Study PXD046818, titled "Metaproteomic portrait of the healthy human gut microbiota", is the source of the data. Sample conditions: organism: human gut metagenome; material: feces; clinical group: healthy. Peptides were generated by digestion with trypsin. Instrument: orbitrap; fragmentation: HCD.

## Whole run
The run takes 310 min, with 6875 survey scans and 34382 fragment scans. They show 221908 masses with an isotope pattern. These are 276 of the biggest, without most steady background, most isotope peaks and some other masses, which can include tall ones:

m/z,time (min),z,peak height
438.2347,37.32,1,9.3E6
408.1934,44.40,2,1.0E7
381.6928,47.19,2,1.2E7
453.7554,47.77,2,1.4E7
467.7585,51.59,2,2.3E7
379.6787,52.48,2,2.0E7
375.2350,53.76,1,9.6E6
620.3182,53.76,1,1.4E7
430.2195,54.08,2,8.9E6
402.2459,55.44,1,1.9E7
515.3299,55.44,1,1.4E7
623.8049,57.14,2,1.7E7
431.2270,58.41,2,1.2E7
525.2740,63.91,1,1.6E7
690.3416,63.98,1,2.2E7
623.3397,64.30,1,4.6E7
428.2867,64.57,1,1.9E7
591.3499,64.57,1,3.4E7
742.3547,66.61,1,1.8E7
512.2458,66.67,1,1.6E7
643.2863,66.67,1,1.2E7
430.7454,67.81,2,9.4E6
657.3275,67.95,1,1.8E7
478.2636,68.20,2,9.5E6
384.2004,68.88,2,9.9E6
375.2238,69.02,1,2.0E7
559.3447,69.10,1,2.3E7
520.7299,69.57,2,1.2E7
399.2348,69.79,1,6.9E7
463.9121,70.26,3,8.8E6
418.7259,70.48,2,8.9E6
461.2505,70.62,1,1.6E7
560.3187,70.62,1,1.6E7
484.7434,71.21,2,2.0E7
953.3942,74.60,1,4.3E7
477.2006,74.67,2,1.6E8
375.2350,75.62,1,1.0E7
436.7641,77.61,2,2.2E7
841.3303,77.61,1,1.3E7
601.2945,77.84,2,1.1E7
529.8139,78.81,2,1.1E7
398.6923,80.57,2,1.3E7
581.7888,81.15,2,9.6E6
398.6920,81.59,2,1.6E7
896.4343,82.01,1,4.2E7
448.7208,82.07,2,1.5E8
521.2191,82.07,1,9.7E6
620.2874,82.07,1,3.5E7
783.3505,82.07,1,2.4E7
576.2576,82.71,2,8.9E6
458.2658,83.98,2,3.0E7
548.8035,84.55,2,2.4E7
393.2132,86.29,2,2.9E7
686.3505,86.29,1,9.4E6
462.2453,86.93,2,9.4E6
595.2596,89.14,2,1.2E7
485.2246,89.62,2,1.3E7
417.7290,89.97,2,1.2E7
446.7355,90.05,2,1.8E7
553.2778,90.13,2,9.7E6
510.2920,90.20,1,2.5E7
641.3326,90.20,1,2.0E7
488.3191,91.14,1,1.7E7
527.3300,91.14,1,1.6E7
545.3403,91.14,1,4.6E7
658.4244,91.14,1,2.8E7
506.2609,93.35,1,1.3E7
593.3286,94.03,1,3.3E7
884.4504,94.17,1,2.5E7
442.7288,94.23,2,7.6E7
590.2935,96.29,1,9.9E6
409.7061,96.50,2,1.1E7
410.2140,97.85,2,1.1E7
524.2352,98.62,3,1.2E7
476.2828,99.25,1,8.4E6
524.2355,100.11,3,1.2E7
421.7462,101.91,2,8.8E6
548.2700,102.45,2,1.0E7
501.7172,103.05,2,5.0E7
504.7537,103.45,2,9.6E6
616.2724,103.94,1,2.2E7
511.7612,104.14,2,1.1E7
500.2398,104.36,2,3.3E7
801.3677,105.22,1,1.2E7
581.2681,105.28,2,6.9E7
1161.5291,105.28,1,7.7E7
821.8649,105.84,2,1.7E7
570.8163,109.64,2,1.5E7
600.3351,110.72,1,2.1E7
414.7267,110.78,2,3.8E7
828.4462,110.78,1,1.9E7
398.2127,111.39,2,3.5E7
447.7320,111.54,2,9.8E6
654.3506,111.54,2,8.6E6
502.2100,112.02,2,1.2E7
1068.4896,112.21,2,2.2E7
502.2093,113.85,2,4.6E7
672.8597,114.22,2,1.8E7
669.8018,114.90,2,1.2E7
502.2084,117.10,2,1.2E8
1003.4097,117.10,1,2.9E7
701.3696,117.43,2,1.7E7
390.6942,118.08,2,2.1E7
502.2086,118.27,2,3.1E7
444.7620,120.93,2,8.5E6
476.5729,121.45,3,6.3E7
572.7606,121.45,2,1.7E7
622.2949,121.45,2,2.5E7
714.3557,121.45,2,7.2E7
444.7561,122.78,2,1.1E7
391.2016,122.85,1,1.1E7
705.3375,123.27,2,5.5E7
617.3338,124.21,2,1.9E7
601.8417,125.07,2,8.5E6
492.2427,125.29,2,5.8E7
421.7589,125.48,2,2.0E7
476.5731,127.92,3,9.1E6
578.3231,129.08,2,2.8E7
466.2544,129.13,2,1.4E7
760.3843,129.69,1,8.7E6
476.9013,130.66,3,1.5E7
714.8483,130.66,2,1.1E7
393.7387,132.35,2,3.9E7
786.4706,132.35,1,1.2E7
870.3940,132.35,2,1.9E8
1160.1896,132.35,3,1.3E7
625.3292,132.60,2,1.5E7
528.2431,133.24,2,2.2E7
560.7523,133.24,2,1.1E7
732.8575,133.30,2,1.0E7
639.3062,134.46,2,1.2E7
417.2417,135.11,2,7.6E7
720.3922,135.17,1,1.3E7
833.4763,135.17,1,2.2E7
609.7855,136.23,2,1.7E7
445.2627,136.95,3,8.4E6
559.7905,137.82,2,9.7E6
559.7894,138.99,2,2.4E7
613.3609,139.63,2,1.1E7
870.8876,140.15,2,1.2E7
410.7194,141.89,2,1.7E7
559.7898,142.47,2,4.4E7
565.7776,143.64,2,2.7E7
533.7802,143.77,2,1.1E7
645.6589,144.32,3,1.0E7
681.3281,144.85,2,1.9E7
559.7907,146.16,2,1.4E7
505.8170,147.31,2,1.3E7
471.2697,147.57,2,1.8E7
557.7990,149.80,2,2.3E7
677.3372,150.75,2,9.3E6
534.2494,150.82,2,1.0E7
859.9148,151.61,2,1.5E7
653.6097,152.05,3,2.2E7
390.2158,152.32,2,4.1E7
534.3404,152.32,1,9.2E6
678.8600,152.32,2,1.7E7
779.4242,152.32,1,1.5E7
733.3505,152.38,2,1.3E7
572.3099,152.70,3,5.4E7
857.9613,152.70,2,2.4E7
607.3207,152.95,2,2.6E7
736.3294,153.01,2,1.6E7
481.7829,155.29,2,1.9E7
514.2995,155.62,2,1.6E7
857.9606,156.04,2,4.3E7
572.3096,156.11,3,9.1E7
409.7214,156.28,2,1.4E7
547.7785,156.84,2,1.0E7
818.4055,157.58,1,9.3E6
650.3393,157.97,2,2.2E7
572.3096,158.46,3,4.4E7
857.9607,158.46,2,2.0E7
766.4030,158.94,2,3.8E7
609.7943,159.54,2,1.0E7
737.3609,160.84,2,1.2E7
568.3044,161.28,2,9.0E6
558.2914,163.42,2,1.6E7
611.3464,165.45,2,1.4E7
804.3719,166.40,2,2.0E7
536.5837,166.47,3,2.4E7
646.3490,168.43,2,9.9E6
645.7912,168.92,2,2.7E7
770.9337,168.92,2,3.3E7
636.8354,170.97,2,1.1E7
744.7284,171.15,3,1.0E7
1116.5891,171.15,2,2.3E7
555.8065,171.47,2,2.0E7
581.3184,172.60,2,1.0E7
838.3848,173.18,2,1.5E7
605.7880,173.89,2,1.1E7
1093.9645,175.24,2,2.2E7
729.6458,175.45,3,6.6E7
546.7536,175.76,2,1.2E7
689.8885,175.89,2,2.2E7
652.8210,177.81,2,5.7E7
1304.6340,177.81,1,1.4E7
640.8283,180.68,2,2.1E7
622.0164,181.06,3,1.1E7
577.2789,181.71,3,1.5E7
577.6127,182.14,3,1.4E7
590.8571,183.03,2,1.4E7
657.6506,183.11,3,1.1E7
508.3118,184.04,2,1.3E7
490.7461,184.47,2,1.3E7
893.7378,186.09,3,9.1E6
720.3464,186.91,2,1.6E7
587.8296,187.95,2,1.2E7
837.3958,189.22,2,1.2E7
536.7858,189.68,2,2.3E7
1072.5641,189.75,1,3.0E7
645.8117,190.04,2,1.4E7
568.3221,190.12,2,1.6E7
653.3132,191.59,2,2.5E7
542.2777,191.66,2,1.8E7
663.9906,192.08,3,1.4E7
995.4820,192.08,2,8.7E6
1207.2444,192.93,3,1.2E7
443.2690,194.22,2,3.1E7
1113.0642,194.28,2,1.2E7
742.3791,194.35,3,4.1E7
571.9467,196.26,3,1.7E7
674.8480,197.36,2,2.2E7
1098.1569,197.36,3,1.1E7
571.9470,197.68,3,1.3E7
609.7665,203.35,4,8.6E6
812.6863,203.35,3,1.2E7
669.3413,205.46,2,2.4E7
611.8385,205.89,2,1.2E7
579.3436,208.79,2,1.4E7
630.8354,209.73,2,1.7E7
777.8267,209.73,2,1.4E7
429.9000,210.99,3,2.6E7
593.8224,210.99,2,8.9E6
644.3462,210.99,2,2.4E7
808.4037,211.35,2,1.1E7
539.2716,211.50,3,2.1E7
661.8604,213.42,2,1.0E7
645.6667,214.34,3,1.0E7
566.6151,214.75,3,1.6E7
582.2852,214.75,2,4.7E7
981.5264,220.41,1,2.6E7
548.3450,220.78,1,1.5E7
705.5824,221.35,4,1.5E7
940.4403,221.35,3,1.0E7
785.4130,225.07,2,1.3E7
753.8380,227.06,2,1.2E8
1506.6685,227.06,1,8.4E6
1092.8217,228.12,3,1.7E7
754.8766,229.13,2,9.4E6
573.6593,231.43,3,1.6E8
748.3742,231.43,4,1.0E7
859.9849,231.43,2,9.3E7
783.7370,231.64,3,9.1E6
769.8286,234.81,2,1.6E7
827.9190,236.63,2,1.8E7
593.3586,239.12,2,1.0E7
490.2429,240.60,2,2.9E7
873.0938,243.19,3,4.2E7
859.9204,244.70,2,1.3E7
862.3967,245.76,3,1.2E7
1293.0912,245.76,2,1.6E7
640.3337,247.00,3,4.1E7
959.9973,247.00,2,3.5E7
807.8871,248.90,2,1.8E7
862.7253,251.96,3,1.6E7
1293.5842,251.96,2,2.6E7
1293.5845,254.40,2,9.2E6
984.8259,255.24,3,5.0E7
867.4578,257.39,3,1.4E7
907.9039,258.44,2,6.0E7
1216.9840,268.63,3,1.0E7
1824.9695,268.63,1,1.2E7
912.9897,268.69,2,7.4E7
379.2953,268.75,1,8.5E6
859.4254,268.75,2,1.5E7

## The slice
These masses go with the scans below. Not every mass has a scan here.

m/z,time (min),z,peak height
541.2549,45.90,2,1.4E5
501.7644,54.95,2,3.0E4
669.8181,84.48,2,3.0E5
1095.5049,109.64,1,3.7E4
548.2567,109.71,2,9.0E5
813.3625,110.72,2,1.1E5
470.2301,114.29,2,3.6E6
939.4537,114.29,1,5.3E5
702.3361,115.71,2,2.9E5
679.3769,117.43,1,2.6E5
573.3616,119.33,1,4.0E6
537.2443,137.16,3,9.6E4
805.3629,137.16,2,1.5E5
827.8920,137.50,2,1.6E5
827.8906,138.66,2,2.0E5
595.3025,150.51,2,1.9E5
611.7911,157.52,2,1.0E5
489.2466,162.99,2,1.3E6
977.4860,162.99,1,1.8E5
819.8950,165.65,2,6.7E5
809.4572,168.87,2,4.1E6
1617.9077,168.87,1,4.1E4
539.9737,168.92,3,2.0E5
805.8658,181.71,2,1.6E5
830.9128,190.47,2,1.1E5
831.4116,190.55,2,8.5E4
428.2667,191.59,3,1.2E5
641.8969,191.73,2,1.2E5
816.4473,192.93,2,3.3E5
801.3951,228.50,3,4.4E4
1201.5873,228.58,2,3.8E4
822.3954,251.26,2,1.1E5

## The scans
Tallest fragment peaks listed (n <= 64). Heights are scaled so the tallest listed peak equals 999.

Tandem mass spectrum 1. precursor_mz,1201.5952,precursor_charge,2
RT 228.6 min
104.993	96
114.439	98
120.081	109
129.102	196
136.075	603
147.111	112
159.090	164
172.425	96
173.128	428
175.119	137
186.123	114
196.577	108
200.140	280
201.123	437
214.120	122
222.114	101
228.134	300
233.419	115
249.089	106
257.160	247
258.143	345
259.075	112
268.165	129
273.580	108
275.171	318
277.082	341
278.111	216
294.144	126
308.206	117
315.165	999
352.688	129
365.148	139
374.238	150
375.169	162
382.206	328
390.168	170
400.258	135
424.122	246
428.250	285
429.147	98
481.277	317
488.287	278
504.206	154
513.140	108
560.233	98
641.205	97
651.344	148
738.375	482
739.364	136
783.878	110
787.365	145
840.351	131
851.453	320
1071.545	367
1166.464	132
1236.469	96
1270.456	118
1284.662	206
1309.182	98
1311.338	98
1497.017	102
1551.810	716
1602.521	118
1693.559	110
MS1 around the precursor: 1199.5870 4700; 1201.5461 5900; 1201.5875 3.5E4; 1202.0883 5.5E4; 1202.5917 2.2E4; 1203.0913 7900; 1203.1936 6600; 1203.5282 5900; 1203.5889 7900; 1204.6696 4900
Assigned peaks:
129.102,y1-H2O
136.075,imm(Y)
147.111,y1
173.128,a2
186.123,NV-CO internal
200.140,IN-CO internal
201.123,b2
214.120,NV internal
228.134,IN internal
249.089,M(+15.99)E-CO internal
257.160,y2-H2O
258.143,y2-NH3
259.075,M(+15.99)E-H2O internal
268.165,PGL internal
275.171,y2
277.082,M(+15.99)E internal
278.111,YN internal
315.165,b3
374.238,y3
375.169,NLM(+15.99) internal
382.206,PGLN internal
390.168,LM(+15.99)E internal
424.122,M(+15.99)EM(+15.99) internal
428.250,b4
481.277,PGLNV internal
488.287,y4
651.344,y5
738.375,y6
787.365,b7-CH4SO
851.453,y7
1071.545,y9
1284.662,y11
1551.810,y14
Best hit: SINLM(+15.99)EM(+15.99)PGLNVGYLSYNVQK
Estimated probability: 99%

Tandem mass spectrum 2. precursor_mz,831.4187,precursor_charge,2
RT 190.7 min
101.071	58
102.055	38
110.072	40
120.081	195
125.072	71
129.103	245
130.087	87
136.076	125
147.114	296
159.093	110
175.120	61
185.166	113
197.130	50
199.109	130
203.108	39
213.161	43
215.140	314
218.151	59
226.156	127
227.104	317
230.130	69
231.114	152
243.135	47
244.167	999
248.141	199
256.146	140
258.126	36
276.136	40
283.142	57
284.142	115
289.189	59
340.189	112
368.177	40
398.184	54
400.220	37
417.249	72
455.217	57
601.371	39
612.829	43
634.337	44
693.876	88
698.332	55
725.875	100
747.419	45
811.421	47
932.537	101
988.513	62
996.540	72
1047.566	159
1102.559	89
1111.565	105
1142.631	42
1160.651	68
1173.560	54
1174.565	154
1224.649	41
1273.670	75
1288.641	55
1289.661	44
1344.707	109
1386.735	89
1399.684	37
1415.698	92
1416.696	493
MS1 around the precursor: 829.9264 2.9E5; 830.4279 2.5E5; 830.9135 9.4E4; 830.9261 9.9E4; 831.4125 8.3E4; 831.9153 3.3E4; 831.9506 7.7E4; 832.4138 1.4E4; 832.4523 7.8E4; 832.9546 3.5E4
Assigned peaks:
101.071,a1
120.081,imm(F)
129.103,y1-H2O
130.087,y1-NH3
147.114,y1
159.093,imm(W)
218.151,y2
248.141,a2
258.126,b2-H2O
276.136,b2
289.189,y3
398.184,PWN internal
400.220,y4-NH3
417.249,y4
601.371,y6
988.513,y10
1102.559,y11
1288.641,y12
Best hit: QFPWNSNADAIQAAK at M+1
Estimated probability: 90%

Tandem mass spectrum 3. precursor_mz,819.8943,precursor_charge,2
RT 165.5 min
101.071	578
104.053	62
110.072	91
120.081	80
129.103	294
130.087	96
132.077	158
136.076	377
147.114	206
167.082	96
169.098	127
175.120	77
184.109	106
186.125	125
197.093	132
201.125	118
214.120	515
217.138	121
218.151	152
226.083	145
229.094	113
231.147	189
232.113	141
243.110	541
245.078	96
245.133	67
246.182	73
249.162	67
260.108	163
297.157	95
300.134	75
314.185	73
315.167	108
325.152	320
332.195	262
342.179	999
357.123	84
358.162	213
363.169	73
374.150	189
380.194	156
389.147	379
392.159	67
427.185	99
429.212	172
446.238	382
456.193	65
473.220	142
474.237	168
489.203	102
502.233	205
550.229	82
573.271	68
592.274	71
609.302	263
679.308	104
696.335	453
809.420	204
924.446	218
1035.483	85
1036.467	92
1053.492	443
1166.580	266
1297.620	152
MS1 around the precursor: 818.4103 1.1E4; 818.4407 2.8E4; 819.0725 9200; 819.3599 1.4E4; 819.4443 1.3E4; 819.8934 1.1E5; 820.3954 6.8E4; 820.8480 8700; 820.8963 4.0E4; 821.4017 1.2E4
Assigned peaks:
101.071,imm(Q)
104.053,imm(M)
129.103,y1-H2O
130.087,y1-NH3
136.076,imm(Y)
147.114,y1
186.125,a2
197.093,b2-NH3
201.125,y2-NH3
214.120,b2
217.138,MI-CO internal
218.151,y2
229.094,NN internal
232.113,QM-CO internal
243.110,NQ internal
245.078,ED internal
245.133,MI internal
260.108,QM internal
300.134,NNA internal
314.185,a3
315.167,y3-NH3
325.152,b3-NH3
332.195,y3
342.179,b3
358.162,IED internal
374.150,NQM internal
392.159,YNN internal
429.212,y4-NH3
446.238,y4
456.193,b4-NH3
473.220,b4
489.203,MIED internal
502.233,QMIE internal
592.274,y5-NH3
609.302,y5
679.308,y6-NH3
696.335,y6
809.420,y7
924.446,y8
1035.483,y9-H2O
1036.467,y9-NH3
1053.492,y9
1166.580,y10
1297.620,y11
Best hit: VNQMIEDISYNNAK
Estimated probability: 99%

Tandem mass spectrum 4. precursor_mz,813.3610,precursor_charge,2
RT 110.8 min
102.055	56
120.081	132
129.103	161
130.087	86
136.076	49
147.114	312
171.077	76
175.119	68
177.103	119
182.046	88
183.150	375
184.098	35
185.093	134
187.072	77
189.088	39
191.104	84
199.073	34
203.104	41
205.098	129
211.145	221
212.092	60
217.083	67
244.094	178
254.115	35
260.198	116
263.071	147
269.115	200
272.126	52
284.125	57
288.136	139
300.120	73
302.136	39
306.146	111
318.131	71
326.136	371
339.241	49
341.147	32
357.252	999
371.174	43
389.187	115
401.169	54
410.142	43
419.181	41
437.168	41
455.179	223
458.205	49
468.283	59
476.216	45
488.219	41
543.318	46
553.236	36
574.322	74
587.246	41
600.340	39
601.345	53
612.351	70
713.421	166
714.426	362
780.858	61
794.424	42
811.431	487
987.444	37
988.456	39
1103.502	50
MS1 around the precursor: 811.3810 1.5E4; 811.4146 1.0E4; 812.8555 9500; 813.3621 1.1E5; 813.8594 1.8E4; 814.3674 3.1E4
Assigned peaks:
120.081,imm(F)
129.103,y1-H2O
130.087,y1-NH3
147.114,y1
199.073,b2-CH4SO
263.071,b2
410.142,b3
574.322,y5
1103.502,y10
Best hit: DM(+15.99)FLDDQGNPDSKK
Estimated probability: 90%

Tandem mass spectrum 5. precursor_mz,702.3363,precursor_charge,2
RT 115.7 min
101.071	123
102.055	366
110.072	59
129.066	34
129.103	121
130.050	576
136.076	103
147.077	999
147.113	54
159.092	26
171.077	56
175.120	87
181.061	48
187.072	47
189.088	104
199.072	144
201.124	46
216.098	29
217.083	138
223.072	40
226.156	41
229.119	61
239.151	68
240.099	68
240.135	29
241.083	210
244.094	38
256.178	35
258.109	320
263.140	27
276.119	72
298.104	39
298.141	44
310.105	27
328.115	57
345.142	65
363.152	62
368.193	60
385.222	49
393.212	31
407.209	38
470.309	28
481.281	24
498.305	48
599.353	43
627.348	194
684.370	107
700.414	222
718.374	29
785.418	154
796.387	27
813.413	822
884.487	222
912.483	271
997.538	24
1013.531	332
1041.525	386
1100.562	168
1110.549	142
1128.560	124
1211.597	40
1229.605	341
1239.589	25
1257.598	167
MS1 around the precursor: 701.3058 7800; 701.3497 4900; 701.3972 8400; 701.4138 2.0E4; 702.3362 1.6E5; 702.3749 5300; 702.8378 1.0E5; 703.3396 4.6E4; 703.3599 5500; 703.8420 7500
Assigned peaks:
101.071,imm(Q)
102.055,imm(E)
129.066,y1-H2O
130.050,y1-NH3
147.077,y1
187.072,EG internal
189.088,ES-CO internal
199.072,ES-H2O internal
201.124,EV-CO internal
217.083,ES internal
229.119,EV internal
239.151,b2-NH3
256.178,b2
258.109,y2-H2O
276.119,y2
345.142,y3-H2O
363.152,y3
368.193,b3-NH3
385.222,b3
407.209,b7++
470.309,a4
481.281,b4-NH3
498.305,b4
599.353,a5
627.348,b5
684.370,b6
785.418,a7
796.387,b7-NH3
813.413,b7
884.487,a8
912.483,b8
1013.531,a9
1041.525,b9
1100.562,a10
1110.549,b10-H2O
1128.560,b10
1229.605,a11
1239.589,b11-H2O
1257.598,b11
Best hit: VRELEGEVESEQ
Estimated probability: 99%

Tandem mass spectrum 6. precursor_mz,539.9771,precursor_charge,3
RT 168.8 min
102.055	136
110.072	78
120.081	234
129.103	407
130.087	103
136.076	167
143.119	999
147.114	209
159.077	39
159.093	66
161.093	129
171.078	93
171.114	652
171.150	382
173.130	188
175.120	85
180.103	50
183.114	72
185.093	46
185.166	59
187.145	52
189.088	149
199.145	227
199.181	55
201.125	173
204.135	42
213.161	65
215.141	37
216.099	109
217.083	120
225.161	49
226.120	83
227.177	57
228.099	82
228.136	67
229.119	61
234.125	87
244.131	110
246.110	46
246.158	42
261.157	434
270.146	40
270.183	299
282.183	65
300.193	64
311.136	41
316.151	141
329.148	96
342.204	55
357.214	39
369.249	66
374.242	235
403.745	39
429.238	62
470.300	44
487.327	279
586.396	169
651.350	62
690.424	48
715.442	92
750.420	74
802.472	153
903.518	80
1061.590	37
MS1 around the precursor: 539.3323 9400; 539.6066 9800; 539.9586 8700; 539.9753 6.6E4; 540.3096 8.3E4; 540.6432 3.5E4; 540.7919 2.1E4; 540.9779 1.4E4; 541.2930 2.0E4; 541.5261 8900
Assigned peaks:
102.055,imm(E)
129.103,y1-H2O
130.087,y1-NH3
143.119,a2
147.114,y1
159.077,GT internal
161.093,TS-CO internal
171.078,TS-H2O internal
171.114,b2
171.150,VV-CO internal
173.130,VT-CO internal
183.114,VT-H2O internal
185.166,VL-CO internal
189.088,TS internal
199.145,VV internal
199.181,LL-CO internal
201.125,VT internal
213.161,VL internal
217.083,SE internal
227.177,LL internal
228.099,TSG-H2O internal
228.136,LN internal
229.119,EV internal
244.131,y2-NH3
246.110,TSG internal
261.157,y2
270.183,b3
282.183,VVT-H2O internal
300.193,VVT internal
316.151,SEV internal
342.204,EVL internal
357.214,y3-NH3
369.249,b4
374.242,y3
429.238,SEVL internal
470.300,b5
487.327,y4
586.396,y5
715.442,y6
802.472,y7
903.518,y8
1061.590,y10
Best hit: AVVVTSGTTSEVLLNK
Estimated probability: 99%

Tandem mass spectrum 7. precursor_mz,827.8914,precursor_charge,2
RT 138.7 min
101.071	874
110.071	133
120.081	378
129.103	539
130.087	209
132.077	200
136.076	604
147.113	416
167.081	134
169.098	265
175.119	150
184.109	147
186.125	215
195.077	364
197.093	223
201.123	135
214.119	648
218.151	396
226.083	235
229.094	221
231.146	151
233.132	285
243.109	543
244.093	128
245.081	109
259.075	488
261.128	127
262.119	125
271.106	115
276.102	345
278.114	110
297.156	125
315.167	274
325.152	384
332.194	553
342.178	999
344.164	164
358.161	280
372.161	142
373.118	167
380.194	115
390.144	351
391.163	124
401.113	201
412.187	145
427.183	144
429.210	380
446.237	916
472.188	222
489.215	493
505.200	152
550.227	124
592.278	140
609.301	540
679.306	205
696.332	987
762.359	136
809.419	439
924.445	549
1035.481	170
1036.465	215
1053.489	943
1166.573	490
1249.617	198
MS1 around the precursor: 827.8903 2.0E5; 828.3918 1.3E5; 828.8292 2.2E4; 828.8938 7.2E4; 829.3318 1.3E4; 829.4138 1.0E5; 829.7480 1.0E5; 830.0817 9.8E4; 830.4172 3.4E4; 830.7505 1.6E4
Relative to scan 3, the neutral mass is about 15.99 Da heavier. Recurring here: scan 3's y3, y4, y5, y6, y7, y8, y9 and y10. Shifted by that mass: that scan's b4 to 489.215.
Assigned peaks:
101.071,imm(Q)
129.103,y1-H2O
130.087,y1-NH3
136.076,imm(Y)
147.113,y1
186.125,a2
197.093,b2-NH3
201.123,y2-NH3
214.119,b2
218.151,y2
229.094,NN internal
233.132,M(+15.99)I-CO internal
243.109,NQ internal
261.128,M(+15.99)I internal
276.102,QM(+15.99) internal
278.114,YN internal
315.167,y3-NH3
325.152,b3-NH3
332.194,y3
342.178,b3
358.161,IED internal
390.144,NQM(+15.99) internal
429.210,y4-NH3
446.237,y4
472.188,b4-NH3
489.215,b4
505.200,M(+15.99)IED internal
592.278,y5-NH3
609.301,y5
679.306,y6-NH3
696.332,y6
809.419,y7
924.445,y8
1035.481,y9-H2O
1036.465,y9-NH3
1053.489,y9
1166.573,y10
1249.617,y11-CH4SO
Best hit: VNQM(+15.99)IEDISYNNAK
Estimated probability: 99%

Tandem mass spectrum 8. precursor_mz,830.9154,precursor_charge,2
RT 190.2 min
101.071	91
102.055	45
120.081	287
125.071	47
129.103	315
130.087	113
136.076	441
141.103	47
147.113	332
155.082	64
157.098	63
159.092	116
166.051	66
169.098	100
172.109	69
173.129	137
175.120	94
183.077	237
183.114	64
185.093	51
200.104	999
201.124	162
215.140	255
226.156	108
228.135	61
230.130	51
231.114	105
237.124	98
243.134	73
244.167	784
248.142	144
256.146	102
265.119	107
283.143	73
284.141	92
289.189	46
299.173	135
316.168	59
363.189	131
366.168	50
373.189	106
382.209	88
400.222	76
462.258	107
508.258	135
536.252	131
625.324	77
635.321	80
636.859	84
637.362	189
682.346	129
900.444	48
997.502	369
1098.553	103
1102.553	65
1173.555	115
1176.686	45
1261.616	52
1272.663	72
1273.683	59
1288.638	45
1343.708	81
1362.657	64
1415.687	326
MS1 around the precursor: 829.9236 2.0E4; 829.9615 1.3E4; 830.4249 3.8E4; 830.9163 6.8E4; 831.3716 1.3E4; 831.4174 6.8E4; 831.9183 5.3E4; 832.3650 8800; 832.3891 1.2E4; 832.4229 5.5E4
Assigned peaks:
101.071,a1
120.081,imm(F)
129.103,y1-H2O
130.087,y1-NH3
147.113,y1
159.092,imm(W)
201.124,y2-NH3
248.142,a2
289.189,y3
373.189,b3
400.222,y4-NH3
1102.553,y11
1288.638,y12
Best hit: QFPWNSNADAIQAAK
Estimated probability: 90%

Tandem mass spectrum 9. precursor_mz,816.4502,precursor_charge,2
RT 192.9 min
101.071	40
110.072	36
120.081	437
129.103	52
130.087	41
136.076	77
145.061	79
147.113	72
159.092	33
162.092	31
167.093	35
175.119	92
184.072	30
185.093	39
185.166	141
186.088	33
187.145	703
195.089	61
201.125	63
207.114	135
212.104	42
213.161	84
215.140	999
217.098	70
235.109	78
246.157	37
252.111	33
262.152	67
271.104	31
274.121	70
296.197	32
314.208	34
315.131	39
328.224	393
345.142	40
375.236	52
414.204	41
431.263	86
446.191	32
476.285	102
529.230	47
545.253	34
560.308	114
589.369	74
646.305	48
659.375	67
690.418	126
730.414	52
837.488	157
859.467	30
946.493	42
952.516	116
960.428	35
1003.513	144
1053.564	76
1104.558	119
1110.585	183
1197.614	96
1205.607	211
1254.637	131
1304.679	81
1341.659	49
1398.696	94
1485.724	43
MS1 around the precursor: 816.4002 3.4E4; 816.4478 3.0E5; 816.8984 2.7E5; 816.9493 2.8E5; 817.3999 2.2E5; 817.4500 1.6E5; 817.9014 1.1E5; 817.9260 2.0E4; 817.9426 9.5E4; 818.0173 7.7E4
Assigned peaks:
129.103,y1-H2O
130.087,y1-NH3
145.061,GS internal
147.113,y1
185.166,LV-CO internal
186.088,NA internal
187.145,a2
201.125,VT internal
213.161,LV internal
215.140,b2
296.197,LVT-H2O internal
314.208,LVT internal
315.131,ENA internal
328.224,b3
345.142,GSEA internal
414.204,AVEN internal
431.263,y4
560.308,y5
659.375,y6
730.414,y7
946.493,y9
1003.513,y10
1104.558,y11
1205.607,y12
1304.679,y13
Best hit: TLLVTTGSEAVENAVK
Estimated probability: 99%

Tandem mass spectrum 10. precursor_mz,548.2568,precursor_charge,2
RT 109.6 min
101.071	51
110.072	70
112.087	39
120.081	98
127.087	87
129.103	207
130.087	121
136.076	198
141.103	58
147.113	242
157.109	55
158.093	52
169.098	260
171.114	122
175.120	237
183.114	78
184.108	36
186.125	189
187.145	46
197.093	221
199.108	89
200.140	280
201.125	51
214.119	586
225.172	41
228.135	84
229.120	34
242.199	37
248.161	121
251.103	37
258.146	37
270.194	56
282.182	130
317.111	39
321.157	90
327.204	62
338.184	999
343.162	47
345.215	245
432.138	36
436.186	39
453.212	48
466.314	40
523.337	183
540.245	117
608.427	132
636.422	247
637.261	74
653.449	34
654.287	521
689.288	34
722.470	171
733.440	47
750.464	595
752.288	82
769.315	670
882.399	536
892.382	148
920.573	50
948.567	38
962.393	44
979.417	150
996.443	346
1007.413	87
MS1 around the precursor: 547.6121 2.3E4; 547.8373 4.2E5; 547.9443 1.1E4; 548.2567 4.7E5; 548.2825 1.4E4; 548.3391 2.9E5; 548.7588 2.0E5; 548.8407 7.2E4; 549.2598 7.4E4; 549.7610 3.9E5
Assigned peaks:
112.087,imm(R-NH3)
136.076,imm(Y)
157.109,y1-H2O
158.093,y1-NH3
175.120,y1
186.125,a2
197.093,b2-NH3
200.140,NL-CO internal
201.125,LD-CO internal
214.119,b2
228.135,NL internal
229.120,LD internal
317.111,DNS internal
321.157,y2-NH3
327.204,b3
338.184,y2
343.162,NLD internal
432.138,DNSD internal
436.186,y3-NH3
453.212,y3
540.245,y4
637.261,y5-NH3
654.287,y5
752.288,y6-NH3
769.315,y6
882.399,y7
979.417,y8-NH3
996.443,y8
Best hit: VNLDNSDYR
Estimated probability: 99%

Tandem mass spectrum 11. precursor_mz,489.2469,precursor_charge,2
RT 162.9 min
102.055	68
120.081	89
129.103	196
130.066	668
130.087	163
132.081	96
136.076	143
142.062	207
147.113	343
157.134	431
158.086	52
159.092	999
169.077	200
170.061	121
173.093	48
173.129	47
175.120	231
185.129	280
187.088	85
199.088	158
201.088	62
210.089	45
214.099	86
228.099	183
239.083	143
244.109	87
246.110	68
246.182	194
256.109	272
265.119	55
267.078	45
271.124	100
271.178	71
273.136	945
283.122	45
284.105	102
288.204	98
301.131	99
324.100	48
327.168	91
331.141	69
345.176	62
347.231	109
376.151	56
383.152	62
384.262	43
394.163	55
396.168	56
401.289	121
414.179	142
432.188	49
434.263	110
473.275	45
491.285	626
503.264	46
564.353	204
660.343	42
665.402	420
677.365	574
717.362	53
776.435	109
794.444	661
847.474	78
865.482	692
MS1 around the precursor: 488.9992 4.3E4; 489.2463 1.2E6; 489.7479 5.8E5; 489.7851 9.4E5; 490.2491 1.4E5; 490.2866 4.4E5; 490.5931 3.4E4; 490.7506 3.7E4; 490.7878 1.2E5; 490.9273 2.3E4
Assigned peaks:
129.103,y1-H2O
130.087,y1-NH3
147.113,y1
159.092,imm(W)
228.099,GST-H2O internal
246.110,GST internal
246.182,y2
273.136,a2
283.122,b2-H2O
284.105,b2-NH3
301.131,b2
331.141,WGS internal
345.176,GSTV internal
347.231,y3
432.188,WGST internal
434.263,y4
473.275,y5-H2O
491.285,y5
660.343,y6-NH3
677.365,y6
Best hit: NWWGSTVK
Estimated probability: 99%

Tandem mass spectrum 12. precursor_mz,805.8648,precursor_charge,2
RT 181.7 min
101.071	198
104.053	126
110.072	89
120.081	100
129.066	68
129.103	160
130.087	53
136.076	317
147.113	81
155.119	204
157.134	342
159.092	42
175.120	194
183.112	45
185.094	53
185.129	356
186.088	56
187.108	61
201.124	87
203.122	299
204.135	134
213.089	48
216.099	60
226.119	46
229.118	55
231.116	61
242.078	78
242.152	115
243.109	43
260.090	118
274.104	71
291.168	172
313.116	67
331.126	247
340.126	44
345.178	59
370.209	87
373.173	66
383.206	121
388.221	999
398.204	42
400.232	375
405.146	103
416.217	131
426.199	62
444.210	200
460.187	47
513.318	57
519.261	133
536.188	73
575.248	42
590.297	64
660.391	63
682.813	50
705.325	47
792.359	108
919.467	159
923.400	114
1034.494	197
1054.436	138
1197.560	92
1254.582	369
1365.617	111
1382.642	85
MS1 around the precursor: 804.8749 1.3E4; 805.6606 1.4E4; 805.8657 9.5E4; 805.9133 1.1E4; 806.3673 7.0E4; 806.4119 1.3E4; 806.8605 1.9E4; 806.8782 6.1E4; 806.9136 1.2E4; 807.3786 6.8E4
Assigned peaks:
101.071,AG-CO internal
104.053,imm(M)
129.066,AG internal
129.103,y1-H2O
130.087,y1-NH3
147.113,y1
157.134,a2
185.094,PS internal
185.129,b2
187.108,y2-NH3
201.124,DI-CO internal
204.135,y2
216.099,AGS internal
229.118,DI internal
242.078,GSD-H2O internal
242.152,b3
260.090,GSD internal
274.104,SDA internal
291.168,y3
331.126,AGSD internal
370.209,y4-H2O
373.173,GSDI internal
388.221,y4
405.146,MSDA internal
416.217,a5
426.199,b5-H2O
444.210,b5
519.261,y5
590.297,y6
705.325,y7
792.359,y8
923.400,y9
1054.436,y10
Best hit: IAGSDIMMSDAMPSGK
Estimated probability: 99%

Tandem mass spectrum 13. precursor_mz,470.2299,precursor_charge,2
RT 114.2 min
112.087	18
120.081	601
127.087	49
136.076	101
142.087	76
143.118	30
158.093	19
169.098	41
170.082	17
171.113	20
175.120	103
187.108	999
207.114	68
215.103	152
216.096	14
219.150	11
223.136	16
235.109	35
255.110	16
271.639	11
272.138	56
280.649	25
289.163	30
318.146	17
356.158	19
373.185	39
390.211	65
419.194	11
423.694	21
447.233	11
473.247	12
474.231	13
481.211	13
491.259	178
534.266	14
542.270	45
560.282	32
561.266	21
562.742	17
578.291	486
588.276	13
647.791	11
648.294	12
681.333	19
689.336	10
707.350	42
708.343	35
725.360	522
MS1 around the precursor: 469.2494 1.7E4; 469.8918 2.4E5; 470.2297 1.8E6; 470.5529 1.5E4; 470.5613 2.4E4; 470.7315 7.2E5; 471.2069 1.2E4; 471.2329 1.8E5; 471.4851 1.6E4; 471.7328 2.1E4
Assigned peaks:
112.087,imm(R-NH3)
120.081,imm(F)
158.093,y1-NH3
175.120,y1
187.108,a2
207.114,FS-CO internal
215.103,b2
235.109,FS internal
272.138,y2-NH3
289.163,y2
373.185,y3-NH3
390.211,y3
473.247,y4-H2O
474.231,y4-NH3
491.259,y4
560.282,y5-H2O
561.266,y5-NH3
578.291,y5
707.350,y6-H2O
725.360,y6
Best hit: DVFSTTNR
Estimated probability: 99%

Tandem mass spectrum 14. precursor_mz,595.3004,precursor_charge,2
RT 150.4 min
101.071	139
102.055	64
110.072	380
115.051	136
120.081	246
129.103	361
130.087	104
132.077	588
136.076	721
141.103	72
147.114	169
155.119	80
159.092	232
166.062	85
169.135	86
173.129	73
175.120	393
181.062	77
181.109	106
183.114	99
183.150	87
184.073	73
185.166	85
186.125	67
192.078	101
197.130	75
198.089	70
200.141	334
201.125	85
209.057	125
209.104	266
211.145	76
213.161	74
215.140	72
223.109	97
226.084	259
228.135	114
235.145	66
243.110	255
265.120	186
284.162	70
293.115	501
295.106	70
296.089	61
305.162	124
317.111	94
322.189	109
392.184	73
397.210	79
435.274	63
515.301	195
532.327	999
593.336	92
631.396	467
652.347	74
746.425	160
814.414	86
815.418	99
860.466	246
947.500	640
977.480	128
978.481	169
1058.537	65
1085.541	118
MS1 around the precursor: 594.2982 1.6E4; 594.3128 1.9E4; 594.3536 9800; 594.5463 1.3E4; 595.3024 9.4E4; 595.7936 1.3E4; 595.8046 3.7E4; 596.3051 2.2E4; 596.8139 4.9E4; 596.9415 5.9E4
Assigned peaks:
101.071,imm(Q)
120.081,imm(F)
175.120,y1
226.084,b2-NH3
243.110,b2
305.162,y2-NH3
317.111,SND internal
322.189,y2
435.274,y3
515.301,y4-NH3
532.327,y4
631.396,y5
746.425,y6
860.466,y7
947.500,y8
1058.537,y9-NH3
Best hit: NQSNDVPIFR
Estimated probability: 99%

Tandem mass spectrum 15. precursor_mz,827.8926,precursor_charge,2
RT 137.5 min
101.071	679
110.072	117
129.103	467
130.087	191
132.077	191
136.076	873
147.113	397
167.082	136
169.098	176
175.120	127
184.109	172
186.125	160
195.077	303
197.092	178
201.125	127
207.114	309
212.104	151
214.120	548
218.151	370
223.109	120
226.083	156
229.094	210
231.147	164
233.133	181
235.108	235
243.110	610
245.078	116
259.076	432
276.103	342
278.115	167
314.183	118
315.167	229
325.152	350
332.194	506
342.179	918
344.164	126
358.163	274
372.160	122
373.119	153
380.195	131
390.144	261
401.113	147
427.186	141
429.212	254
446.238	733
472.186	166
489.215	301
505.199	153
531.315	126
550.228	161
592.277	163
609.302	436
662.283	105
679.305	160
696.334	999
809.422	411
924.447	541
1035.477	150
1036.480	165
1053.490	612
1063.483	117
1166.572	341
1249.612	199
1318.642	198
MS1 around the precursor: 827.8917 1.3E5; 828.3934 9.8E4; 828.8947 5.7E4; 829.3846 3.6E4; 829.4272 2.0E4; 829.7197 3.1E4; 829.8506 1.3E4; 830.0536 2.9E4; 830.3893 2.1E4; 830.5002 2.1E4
The same precursor as scan 7. Recurring here: scan 7's y3, y4, y5, y6, y7, y8, y9 and y10.
Assigned peaks:
101.071,imm(Q)
129.103,y1-H2O
130.087,y1-NH3
136.076,imm(Y)
147.113,y1
186.125,a2
197.092,b2-NH3
201.125,y2-NH3
214.120,b2
218.151,y2
229.094,NN internal
243.110,NQ internal
245.078,ED internal
276.103,QM(+15.99) internal
278.115,YN internal
314.183,a3
315.167,y3-NH3
325.152,b3-NH3
332.194,y3
342.179,b3
358.163,IED internal
390.144,NQM(+15.99) internal
429.212,y4-NH3
446.238,y4
472.186,b4-NH3
489.215,b4
505.199,M(+15.99)IED internal
592.277,y5-NH3
609.302,y5
679.305,y6-NH3
696.334,y6
809.422,y7
924.447,y8
1035.477,y9-H2O
1036.480,y9-H2O isotope
1053.490,y9
1166.572,y10
1249.612,y11-CH4SO
Best hit: VNQM(+15.99)IEDISYNNAK
Estimated probability: 99%

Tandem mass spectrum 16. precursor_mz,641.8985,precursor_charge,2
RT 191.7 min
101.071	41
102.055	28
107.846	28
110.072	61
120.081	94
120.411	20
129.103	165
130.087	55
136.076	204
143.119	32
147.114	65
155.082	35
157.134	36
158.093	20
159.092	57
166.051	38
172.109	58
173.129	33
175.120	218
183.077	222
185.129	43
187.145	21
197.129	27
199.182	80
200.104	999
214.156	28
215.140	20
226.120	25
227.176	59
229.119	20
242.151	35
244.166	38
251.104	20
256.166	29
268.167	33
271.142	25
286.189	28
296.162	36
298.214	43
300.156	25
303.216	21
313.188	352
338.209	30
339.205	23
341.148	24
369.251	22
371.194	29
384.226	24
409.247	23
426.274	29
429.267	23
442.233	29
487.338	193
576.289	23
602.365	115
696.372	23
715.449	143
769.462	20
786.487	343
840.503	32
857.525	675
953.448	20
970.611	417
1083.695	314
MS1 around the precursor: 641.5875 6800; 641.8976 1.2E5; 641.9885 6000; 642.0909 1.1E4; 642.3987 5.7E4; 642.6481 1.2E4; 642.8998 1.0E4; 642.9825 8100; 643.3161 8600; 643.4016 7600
Assigned peaks:
101.071,imm(Q)
157.134,LA-CO internal
158.093,y1-NH3
172.109,a2
175.120,y1
183.077,b2-NH3
185.129,LA internal
199.182,LL-CO internal
200.104,b2
214.156,QL-CO internal
227.176,LL internal
229.119,ID internal
242.151,QL internal
256.166,LAA internal
286.189,y2-NH3
296.162,b3-NH3
298.214,LLA internal
300.156,AID internal
303.216,y2
313.188,b3
369.251,LLAA internal
371.194,AAID internal
409.247,b4-NH3
426.274,b4
429.267,y8++
487.338,y4
602.365,y5
715.449,y6
769.462,y7-NH3
786.487,y7
840.503,y8-NH3
857.525,y8
970.611,y9
1083.695,y10
Best hit: AQLLAAIDALKR
Estimated probability: 99%

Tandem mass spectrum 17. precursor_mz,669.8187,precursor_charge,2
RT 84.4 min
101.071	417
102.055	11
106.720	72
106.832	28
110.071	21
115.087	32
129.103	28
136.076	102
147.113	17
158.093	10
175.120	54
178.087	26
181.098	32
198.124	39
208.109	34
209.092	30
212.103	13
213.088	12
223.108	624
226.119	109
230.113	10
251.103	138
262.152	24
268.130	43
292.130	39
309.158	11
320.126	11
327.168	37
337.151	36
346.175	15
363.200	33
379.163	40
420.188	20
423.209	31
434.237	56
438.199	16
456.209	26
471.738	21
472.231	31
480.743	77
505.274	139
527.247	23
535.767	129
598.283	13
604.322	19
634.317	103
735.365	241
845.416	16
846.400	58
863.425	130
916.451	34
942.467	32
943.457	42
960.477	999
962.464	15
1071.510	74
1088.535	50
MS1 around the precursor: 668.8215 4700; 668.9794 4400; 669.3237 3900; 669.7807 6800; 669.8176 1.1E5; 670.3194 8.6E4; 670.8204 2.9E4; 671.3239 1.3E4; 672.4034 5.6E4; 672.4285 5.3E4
Assigned peaks:
101.071,imm(Q)
102.055,imm(E)
136.076,imm(Y)
158.093,y1-NH3
175.120,y1
198.124,QP-CO internal
212.103,QT-H2O internal
223.108,a2
226.119,QP internal
230.113,QT internal
251.103,b2
262.152,y2
292.130,YQ internal
309.158,PQT-H2O internal
327.168,PQT internal
346.175,y3-NH3
363.200,y3
379.163,b3
423.209,y8-H2O++
434.237,y4
456.209,PQTE internal
471.738,y9-H2O++
472.231,y9-NH3++
480.743,y9++
505.274,y5
527.247,PQTEA internal
535.767,y10-H2O++
598.283,PQTEAA internal
634.317,y6
735.365,y7
845.416,y8-H2O
846.400,y8-NH3
863.425,y8
942.467,y9-H2O
943.457,y9-NH3
960.477,y9
1071.510,y10-NH3
1088.535,y10
Best hit: SYQPQTEAATSR
Estimated probability: 99%

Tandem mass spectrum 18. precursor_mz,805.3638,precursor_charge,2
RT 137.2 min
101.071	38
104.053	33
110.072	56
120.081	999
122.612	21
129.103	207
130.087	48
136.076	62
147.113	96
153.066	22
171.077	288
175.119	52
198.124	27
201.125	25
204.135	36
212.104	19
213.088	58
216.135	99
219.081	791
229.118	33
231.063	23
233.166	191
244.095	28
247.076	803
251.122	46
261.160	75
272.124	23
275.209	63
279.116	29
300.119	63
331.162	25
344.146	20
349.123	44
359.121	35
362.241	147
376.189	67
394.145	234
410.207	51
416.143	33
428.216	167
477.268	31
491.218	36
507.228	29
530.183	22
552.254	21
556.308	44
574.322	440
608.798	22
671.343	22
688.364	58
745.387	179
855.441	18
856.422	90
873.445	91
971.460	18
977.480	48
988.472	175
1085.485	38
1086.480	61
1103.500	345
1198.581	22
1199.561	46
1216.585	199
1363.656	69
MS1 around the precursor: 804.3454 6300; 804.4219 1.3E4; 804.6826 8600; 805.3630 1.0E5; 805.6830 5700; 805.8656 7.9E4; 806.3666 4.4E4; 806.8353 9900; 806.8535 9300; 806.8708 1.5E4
Relative to scan 4, this peptide measures about 15.99 Da lighter. The peaks in common include that scan's y1, y5 and y10. Shifted by that mass: scan 4's b2 to 247.076, b3 to 394.145.
Assigned peaks:
101.071,imm(Q)
104.053,imm(M)
120.081,imm(F)
129.103,y1-H2O
130.087,y1-NH3
147.113,y1
198.124,SK-H2O internal
201.125,LD-CO internal
212.104,NP internal
213.088,PD internal
216.135,SK internal
219.081,a2
229.118,LD internal
231.063,DD internal
233.166,FL-CO internal
244.095,DQ internal
247.076,b2
251.122,MF-CO internal
261.160,FL internal
275.209,y2
279.116,MF internal
300.119,PDS internal
331.162,DSK internal
344.146,LDD internal
359.121,DDQ internal
362.241,y3
376.189,FLD internal
394.145,b3
416.143,DDQG internal
428.216,PDSK internal
477.268,y4
491.218,FLDD internal
507.228,b4
552.254,y10++
556.308,y5-H2O
574.322,y5
608.798,y11++
671.343,y6-NH3
688.364,y6
745.387,y7
855.441,y8-H2O
856.422,y8-NH3
873.445,y8
988.472,y9
1085.485,y10-H2O
1086.480,y10-NH3
1103.500,y10
1198.581,y11-H2O
1199.561,y11-NH3
1216.585,y11
1363.656,y12
Best hit: DMFLDDQGNPDSKK
Estimated probability: 99%

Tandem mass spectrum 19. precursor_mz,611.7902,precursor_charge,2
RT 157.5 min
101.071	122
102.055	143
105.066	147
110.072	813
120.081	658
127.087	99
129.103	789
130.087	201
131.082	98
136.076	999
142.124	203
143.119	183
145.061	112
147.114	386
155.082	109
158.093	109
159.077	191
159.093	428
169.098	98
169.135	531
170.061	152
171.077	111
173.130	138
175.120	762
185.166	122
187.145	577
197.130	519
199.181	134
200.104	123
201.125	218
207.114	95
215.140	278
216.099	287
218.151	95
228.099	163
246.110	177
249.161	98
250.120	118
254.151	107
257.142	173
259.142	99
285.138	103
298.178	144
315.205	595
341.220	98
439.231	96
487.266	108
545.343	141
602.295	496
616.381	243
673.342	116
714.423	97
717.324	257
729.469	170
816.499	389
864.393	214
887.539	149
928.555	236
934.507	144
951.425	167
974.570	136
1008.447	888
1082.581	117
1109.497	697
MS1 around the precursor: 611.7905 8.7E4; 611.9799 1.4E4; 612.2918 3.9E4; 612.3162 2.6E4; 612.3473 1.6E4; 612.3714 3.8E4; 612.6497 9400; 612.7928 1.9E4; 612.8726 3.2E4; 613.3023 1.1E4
Assigned peaks:
120.081,imm(F)
131.082,TG-CO internal
136.076,imm(Y)
145.061,GS internal
158.093,y1-NH3
159.077,TG internal
175.120,y1
187.145,a2
197.130,b2-H2O
215.140,b2
228.099,TGS-H2O internal
246.110,TGS internal
254.151,b3-H2O
259.142,y2-NH3
439.231,y3
602.295,y4
717.324,y5
864.393,y6
951.425,y7
1008.447,y8
1109.497,y9
Best hit: ITGSFDYYTR
Estimated probability: 99%

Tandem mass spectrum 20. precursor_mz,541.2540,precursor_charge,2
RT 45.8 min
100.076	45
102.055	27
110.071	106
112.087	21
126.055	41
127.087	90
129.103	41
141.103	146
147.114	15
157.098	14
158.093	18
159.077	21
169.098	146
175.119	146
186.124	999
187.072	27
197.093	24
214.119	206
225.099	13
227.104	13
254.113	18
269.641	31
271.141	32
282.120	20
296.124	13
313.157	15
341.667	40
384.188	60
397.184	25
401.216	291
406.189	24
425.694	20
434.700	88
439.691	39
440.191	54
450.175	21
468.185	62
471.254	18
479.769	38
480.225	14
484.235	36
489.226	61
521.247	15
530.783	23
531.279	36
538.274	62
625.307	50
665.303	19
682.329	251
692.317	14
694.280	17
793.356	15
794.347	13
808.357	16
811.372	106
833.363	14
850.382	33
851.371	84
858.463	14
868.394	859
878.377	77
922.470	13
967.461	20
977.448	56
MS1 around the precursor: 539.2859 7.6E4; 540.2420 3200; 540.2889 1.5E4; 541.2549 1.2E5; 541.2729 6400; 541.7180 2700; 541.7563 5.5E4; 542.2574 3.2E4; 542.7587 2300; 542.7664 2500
Assigned peaks:
102.055,imm(E)
110.071,imm(H)
112.087,imm(R-NH3)
129.103,VG-CO internal
157.098,VG internal
158.093,y1-NH3
159.077,GE-CO internal
175.119,y1
186.124,a2
187.072,GE internal
197.093,b2-NH3
214.119,b2
225.099,SH internal
227.104,PE internal
254.113,b3-NH3
271.141,b3
282.120,GSH internal
313.157,y5++
341.667,y6++
384.188,y3-NH3
397.184,y7-H2O++
401.216,y3
406.189,y7++
425.694,y8-H2O++
434.700,y8++
484.235,y9++
521.247,y4-NH3
538.274,y4
625.307,y5
665.303,y6-NH3
682.329,y6
793.356,y7-H2O
794.347,y7-NH3
811.372,y7
850.382,y8-H2O
851.371,y8-NH3
868.394,y8
967.461,y9
Best hit: NVGEGSHPER
Estimated probability: 99%

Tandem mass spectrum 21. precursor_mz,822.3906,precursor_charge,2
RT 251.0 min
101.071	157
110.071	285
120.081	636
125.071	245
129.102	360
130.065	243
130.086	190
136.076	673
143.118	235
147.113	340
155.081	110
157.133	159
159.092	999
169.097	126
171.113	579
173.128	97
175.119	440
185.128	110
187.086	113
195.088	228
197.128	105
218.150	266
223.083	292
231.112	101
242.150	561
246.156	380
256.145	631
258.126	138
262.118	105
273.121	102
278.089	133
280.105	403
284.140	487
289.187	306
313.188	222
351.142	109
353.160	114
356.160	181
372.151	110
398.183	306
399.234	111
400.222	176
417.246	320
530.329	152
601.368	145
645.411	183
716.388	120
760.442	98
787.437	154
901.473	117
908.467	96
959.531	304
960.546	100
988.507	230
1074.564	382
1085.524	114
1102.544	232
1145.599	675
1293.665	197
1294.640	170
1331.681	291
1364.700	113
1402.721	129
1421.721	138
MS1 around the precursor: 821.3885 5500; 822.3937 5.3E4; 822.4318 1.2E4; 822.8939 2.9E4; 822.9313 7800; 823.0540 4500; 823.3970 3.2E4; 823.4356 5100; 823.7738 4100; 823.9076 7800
Compared with scan 8, this peptide measures about 17.05 Da lighter. Recurring here: scan 8's y1, y3 and y11.
Assigned peaks:
101.071,imm(Q)
120.081,imm(F)
129.102,y1-H2O
130.086,y1-NH3
147.113,y1
159.092,imm(W)
218.150,y2
231.112,a2
273.121,SNA internal
289.187,y3
313.188,AIQ internal
356.160,b3
372.151,NADA internal
398.183,PWN internal
399.234,y4-H2O
400.222,y4-NH3
417.246,y4
530.329,y5
601.368,y6
716.388,y7
787.437,y8
901.473,y9
988.507,y10
1085.524,y11-NH3
1102.544,y11
Best hit: (-17.03)-QFPWNSNADAIQAAK
Estimated probability: 99%

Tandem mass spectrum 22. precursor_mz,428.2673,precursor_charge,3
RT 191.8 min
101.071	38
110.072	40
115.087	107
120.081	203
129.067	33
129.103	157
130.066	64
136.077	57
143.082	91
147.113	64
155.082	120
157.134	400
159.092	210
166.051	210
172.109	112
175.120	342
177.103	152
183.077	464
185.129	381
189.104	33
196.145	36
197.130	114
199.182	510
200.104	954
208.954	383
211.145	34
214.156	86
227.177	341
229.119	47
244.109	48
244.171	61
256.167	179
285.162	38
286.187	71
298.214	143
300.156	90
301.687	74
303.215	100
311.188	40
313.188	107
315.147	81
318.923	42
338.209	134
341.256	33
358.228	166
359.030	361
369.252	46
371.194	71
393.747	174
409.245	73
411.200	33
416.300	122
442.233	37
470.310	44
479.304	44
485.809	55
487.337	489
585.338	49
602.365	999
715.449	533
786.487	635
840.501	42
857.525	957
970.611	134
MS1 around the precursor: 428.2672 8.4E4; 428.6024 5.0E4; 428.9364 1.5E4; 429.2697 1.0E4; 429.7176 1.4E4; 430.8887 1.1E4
Same neutral mass as scan 16, in a different charge state and at about the same time. The peaks in common include scan 16's y1, y2, y4, y5, y6, y7, y8 and y9.
Assigned peaks:
101.071,imm(Q)
115.087,AA-CO internal
143.082,AA internal
157.134,LA-CO internal
172.109,a2
175.120,y1
183.077,b2-NH3
185.129,LA internal
199.182,LL-CO internal
200.104,b2
227.177,LL internal
229.119,ID internal
244.171,y4++
256.167,LAA internal
286.187,y2-NH3
298.214,LLA internal
300.156,AID internal
301.687,y5++
303.215,y2
313.188,b3
358.228,y6++
369.252,LLAA internal
371.194,AAID internal
393.747,y7++
409.245,b4-NH3
416.300,y3
470.310,y4-NH3
479.304,b5-H2O
485.809,y9++
487.337,y4
585.338,y5-NH3
602.365,y5
715.449,y6
786.487,y7
840.501,y8-NH3
857.525,y8
970.611,y9
Best hit: AQLLAAIDALKR
Estimated probability: 99%

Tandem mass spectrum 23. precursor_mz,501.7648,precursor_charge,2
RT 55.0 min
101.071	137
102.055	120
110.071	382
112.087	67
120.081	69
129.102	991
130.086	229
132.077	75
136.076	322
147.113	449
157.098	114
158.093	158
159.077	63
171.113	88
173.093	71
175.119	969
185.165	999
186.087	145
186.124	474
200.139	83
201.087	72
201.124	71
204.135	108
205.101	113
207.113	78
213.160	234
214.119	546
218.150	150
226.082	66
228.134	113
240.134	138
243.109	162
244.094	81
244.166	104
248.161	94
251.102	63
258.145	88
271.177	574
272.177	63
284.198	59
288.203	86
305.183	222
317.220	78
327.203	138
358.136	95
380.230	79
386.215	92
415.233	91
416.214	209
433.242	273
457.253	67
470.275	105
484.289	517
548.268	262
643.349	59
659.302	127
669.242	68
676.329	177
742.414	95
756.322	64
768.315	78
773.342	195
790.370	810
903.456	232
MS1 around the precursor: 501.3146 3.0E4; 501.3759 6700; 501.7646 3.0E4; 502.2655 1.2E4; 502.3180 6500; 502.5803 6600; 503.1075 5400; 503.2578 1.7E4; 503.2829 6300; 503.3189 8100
Assigned peaks:
101.071,imm(Q)
129.102,y1-H2O
130.086,y1-NH3
147.113,y1
185.165,a2
213.160,b2
248.161,y2
305.183,y3
327.203,b3
358.136,NQD internal
415.233,y4-H2O
416.214,y4-NH3
433.242,y4
548.268,y5
659.302,y6-NH3
676.329,y6
773.342,y7-NH3
790.370,y7
903.456,y8
Best hit: VLNQDQGTK
Estimated probability: 99%

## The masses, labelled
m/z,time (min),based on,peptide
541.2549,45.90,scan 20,NVGEGSHPER
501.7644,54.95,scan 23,VLNQDQGTK
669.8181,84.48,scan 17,SYQPQTEAATSR
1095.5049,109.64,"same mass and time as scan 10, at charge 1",VNLDNSDYR
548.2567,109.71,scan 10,VNLDNSDYR
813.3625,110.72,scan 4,DM(+15.99)FLDDQGNPDSKK
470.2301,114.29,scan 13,DVFSTTNR
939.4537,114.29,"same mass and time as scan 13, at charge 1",DVFSTTNR
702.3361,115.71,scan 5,VRELEGEVESEQ
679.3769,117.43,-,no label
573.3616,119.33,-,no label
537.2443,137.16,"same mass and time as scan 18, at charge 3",DMFLDDQGNPDSKK
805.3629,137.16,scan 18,DMFLDDQGNPDSKK
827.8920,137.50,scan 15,VNQM(+15.99)IEDISYNNAK
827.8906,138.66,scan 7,VNQM(+15.99)IEDISYNNAK
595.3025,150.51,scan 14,NQSNDVPIFR
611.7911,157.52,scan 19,ITGSFDYYTR
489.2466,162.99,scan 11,NWWGSTVK
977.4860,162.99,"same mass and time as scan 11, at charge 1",NWWGSTVK
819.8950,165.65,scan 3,VNQMIEDISYNNAK
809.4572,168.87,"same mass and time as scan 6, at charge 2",AVVVTSGTTSEVLLNK
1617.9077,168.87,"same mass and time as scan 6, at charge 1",AVVVTSGTTSEVLLNK
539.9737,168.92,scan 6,AVVVTSGTTSEVLLNK
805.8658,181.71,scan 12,IAGSDIMMSDAMPSGK
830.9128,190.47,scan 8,QFPWNSNADAIQAAK
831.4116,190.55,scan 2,QFPWNSNADAIQAAK at M+1
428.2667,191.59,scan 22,AQLLAAIDALKR
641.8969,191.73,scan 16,AQLLAAIDALKR
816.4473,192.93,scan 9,TLLVTTGSEAVENAVK
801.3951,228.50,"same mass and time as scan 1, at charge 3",SINLM(+15.99)EM(+15.99)PGLNVGYLSYNVQK
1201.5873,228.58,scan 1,SINLM(+15.99)EM(+15.99)PGLNVGYLSYNVQK
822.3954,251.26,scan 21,(-17.03)-QFPWNSNADAIQAAK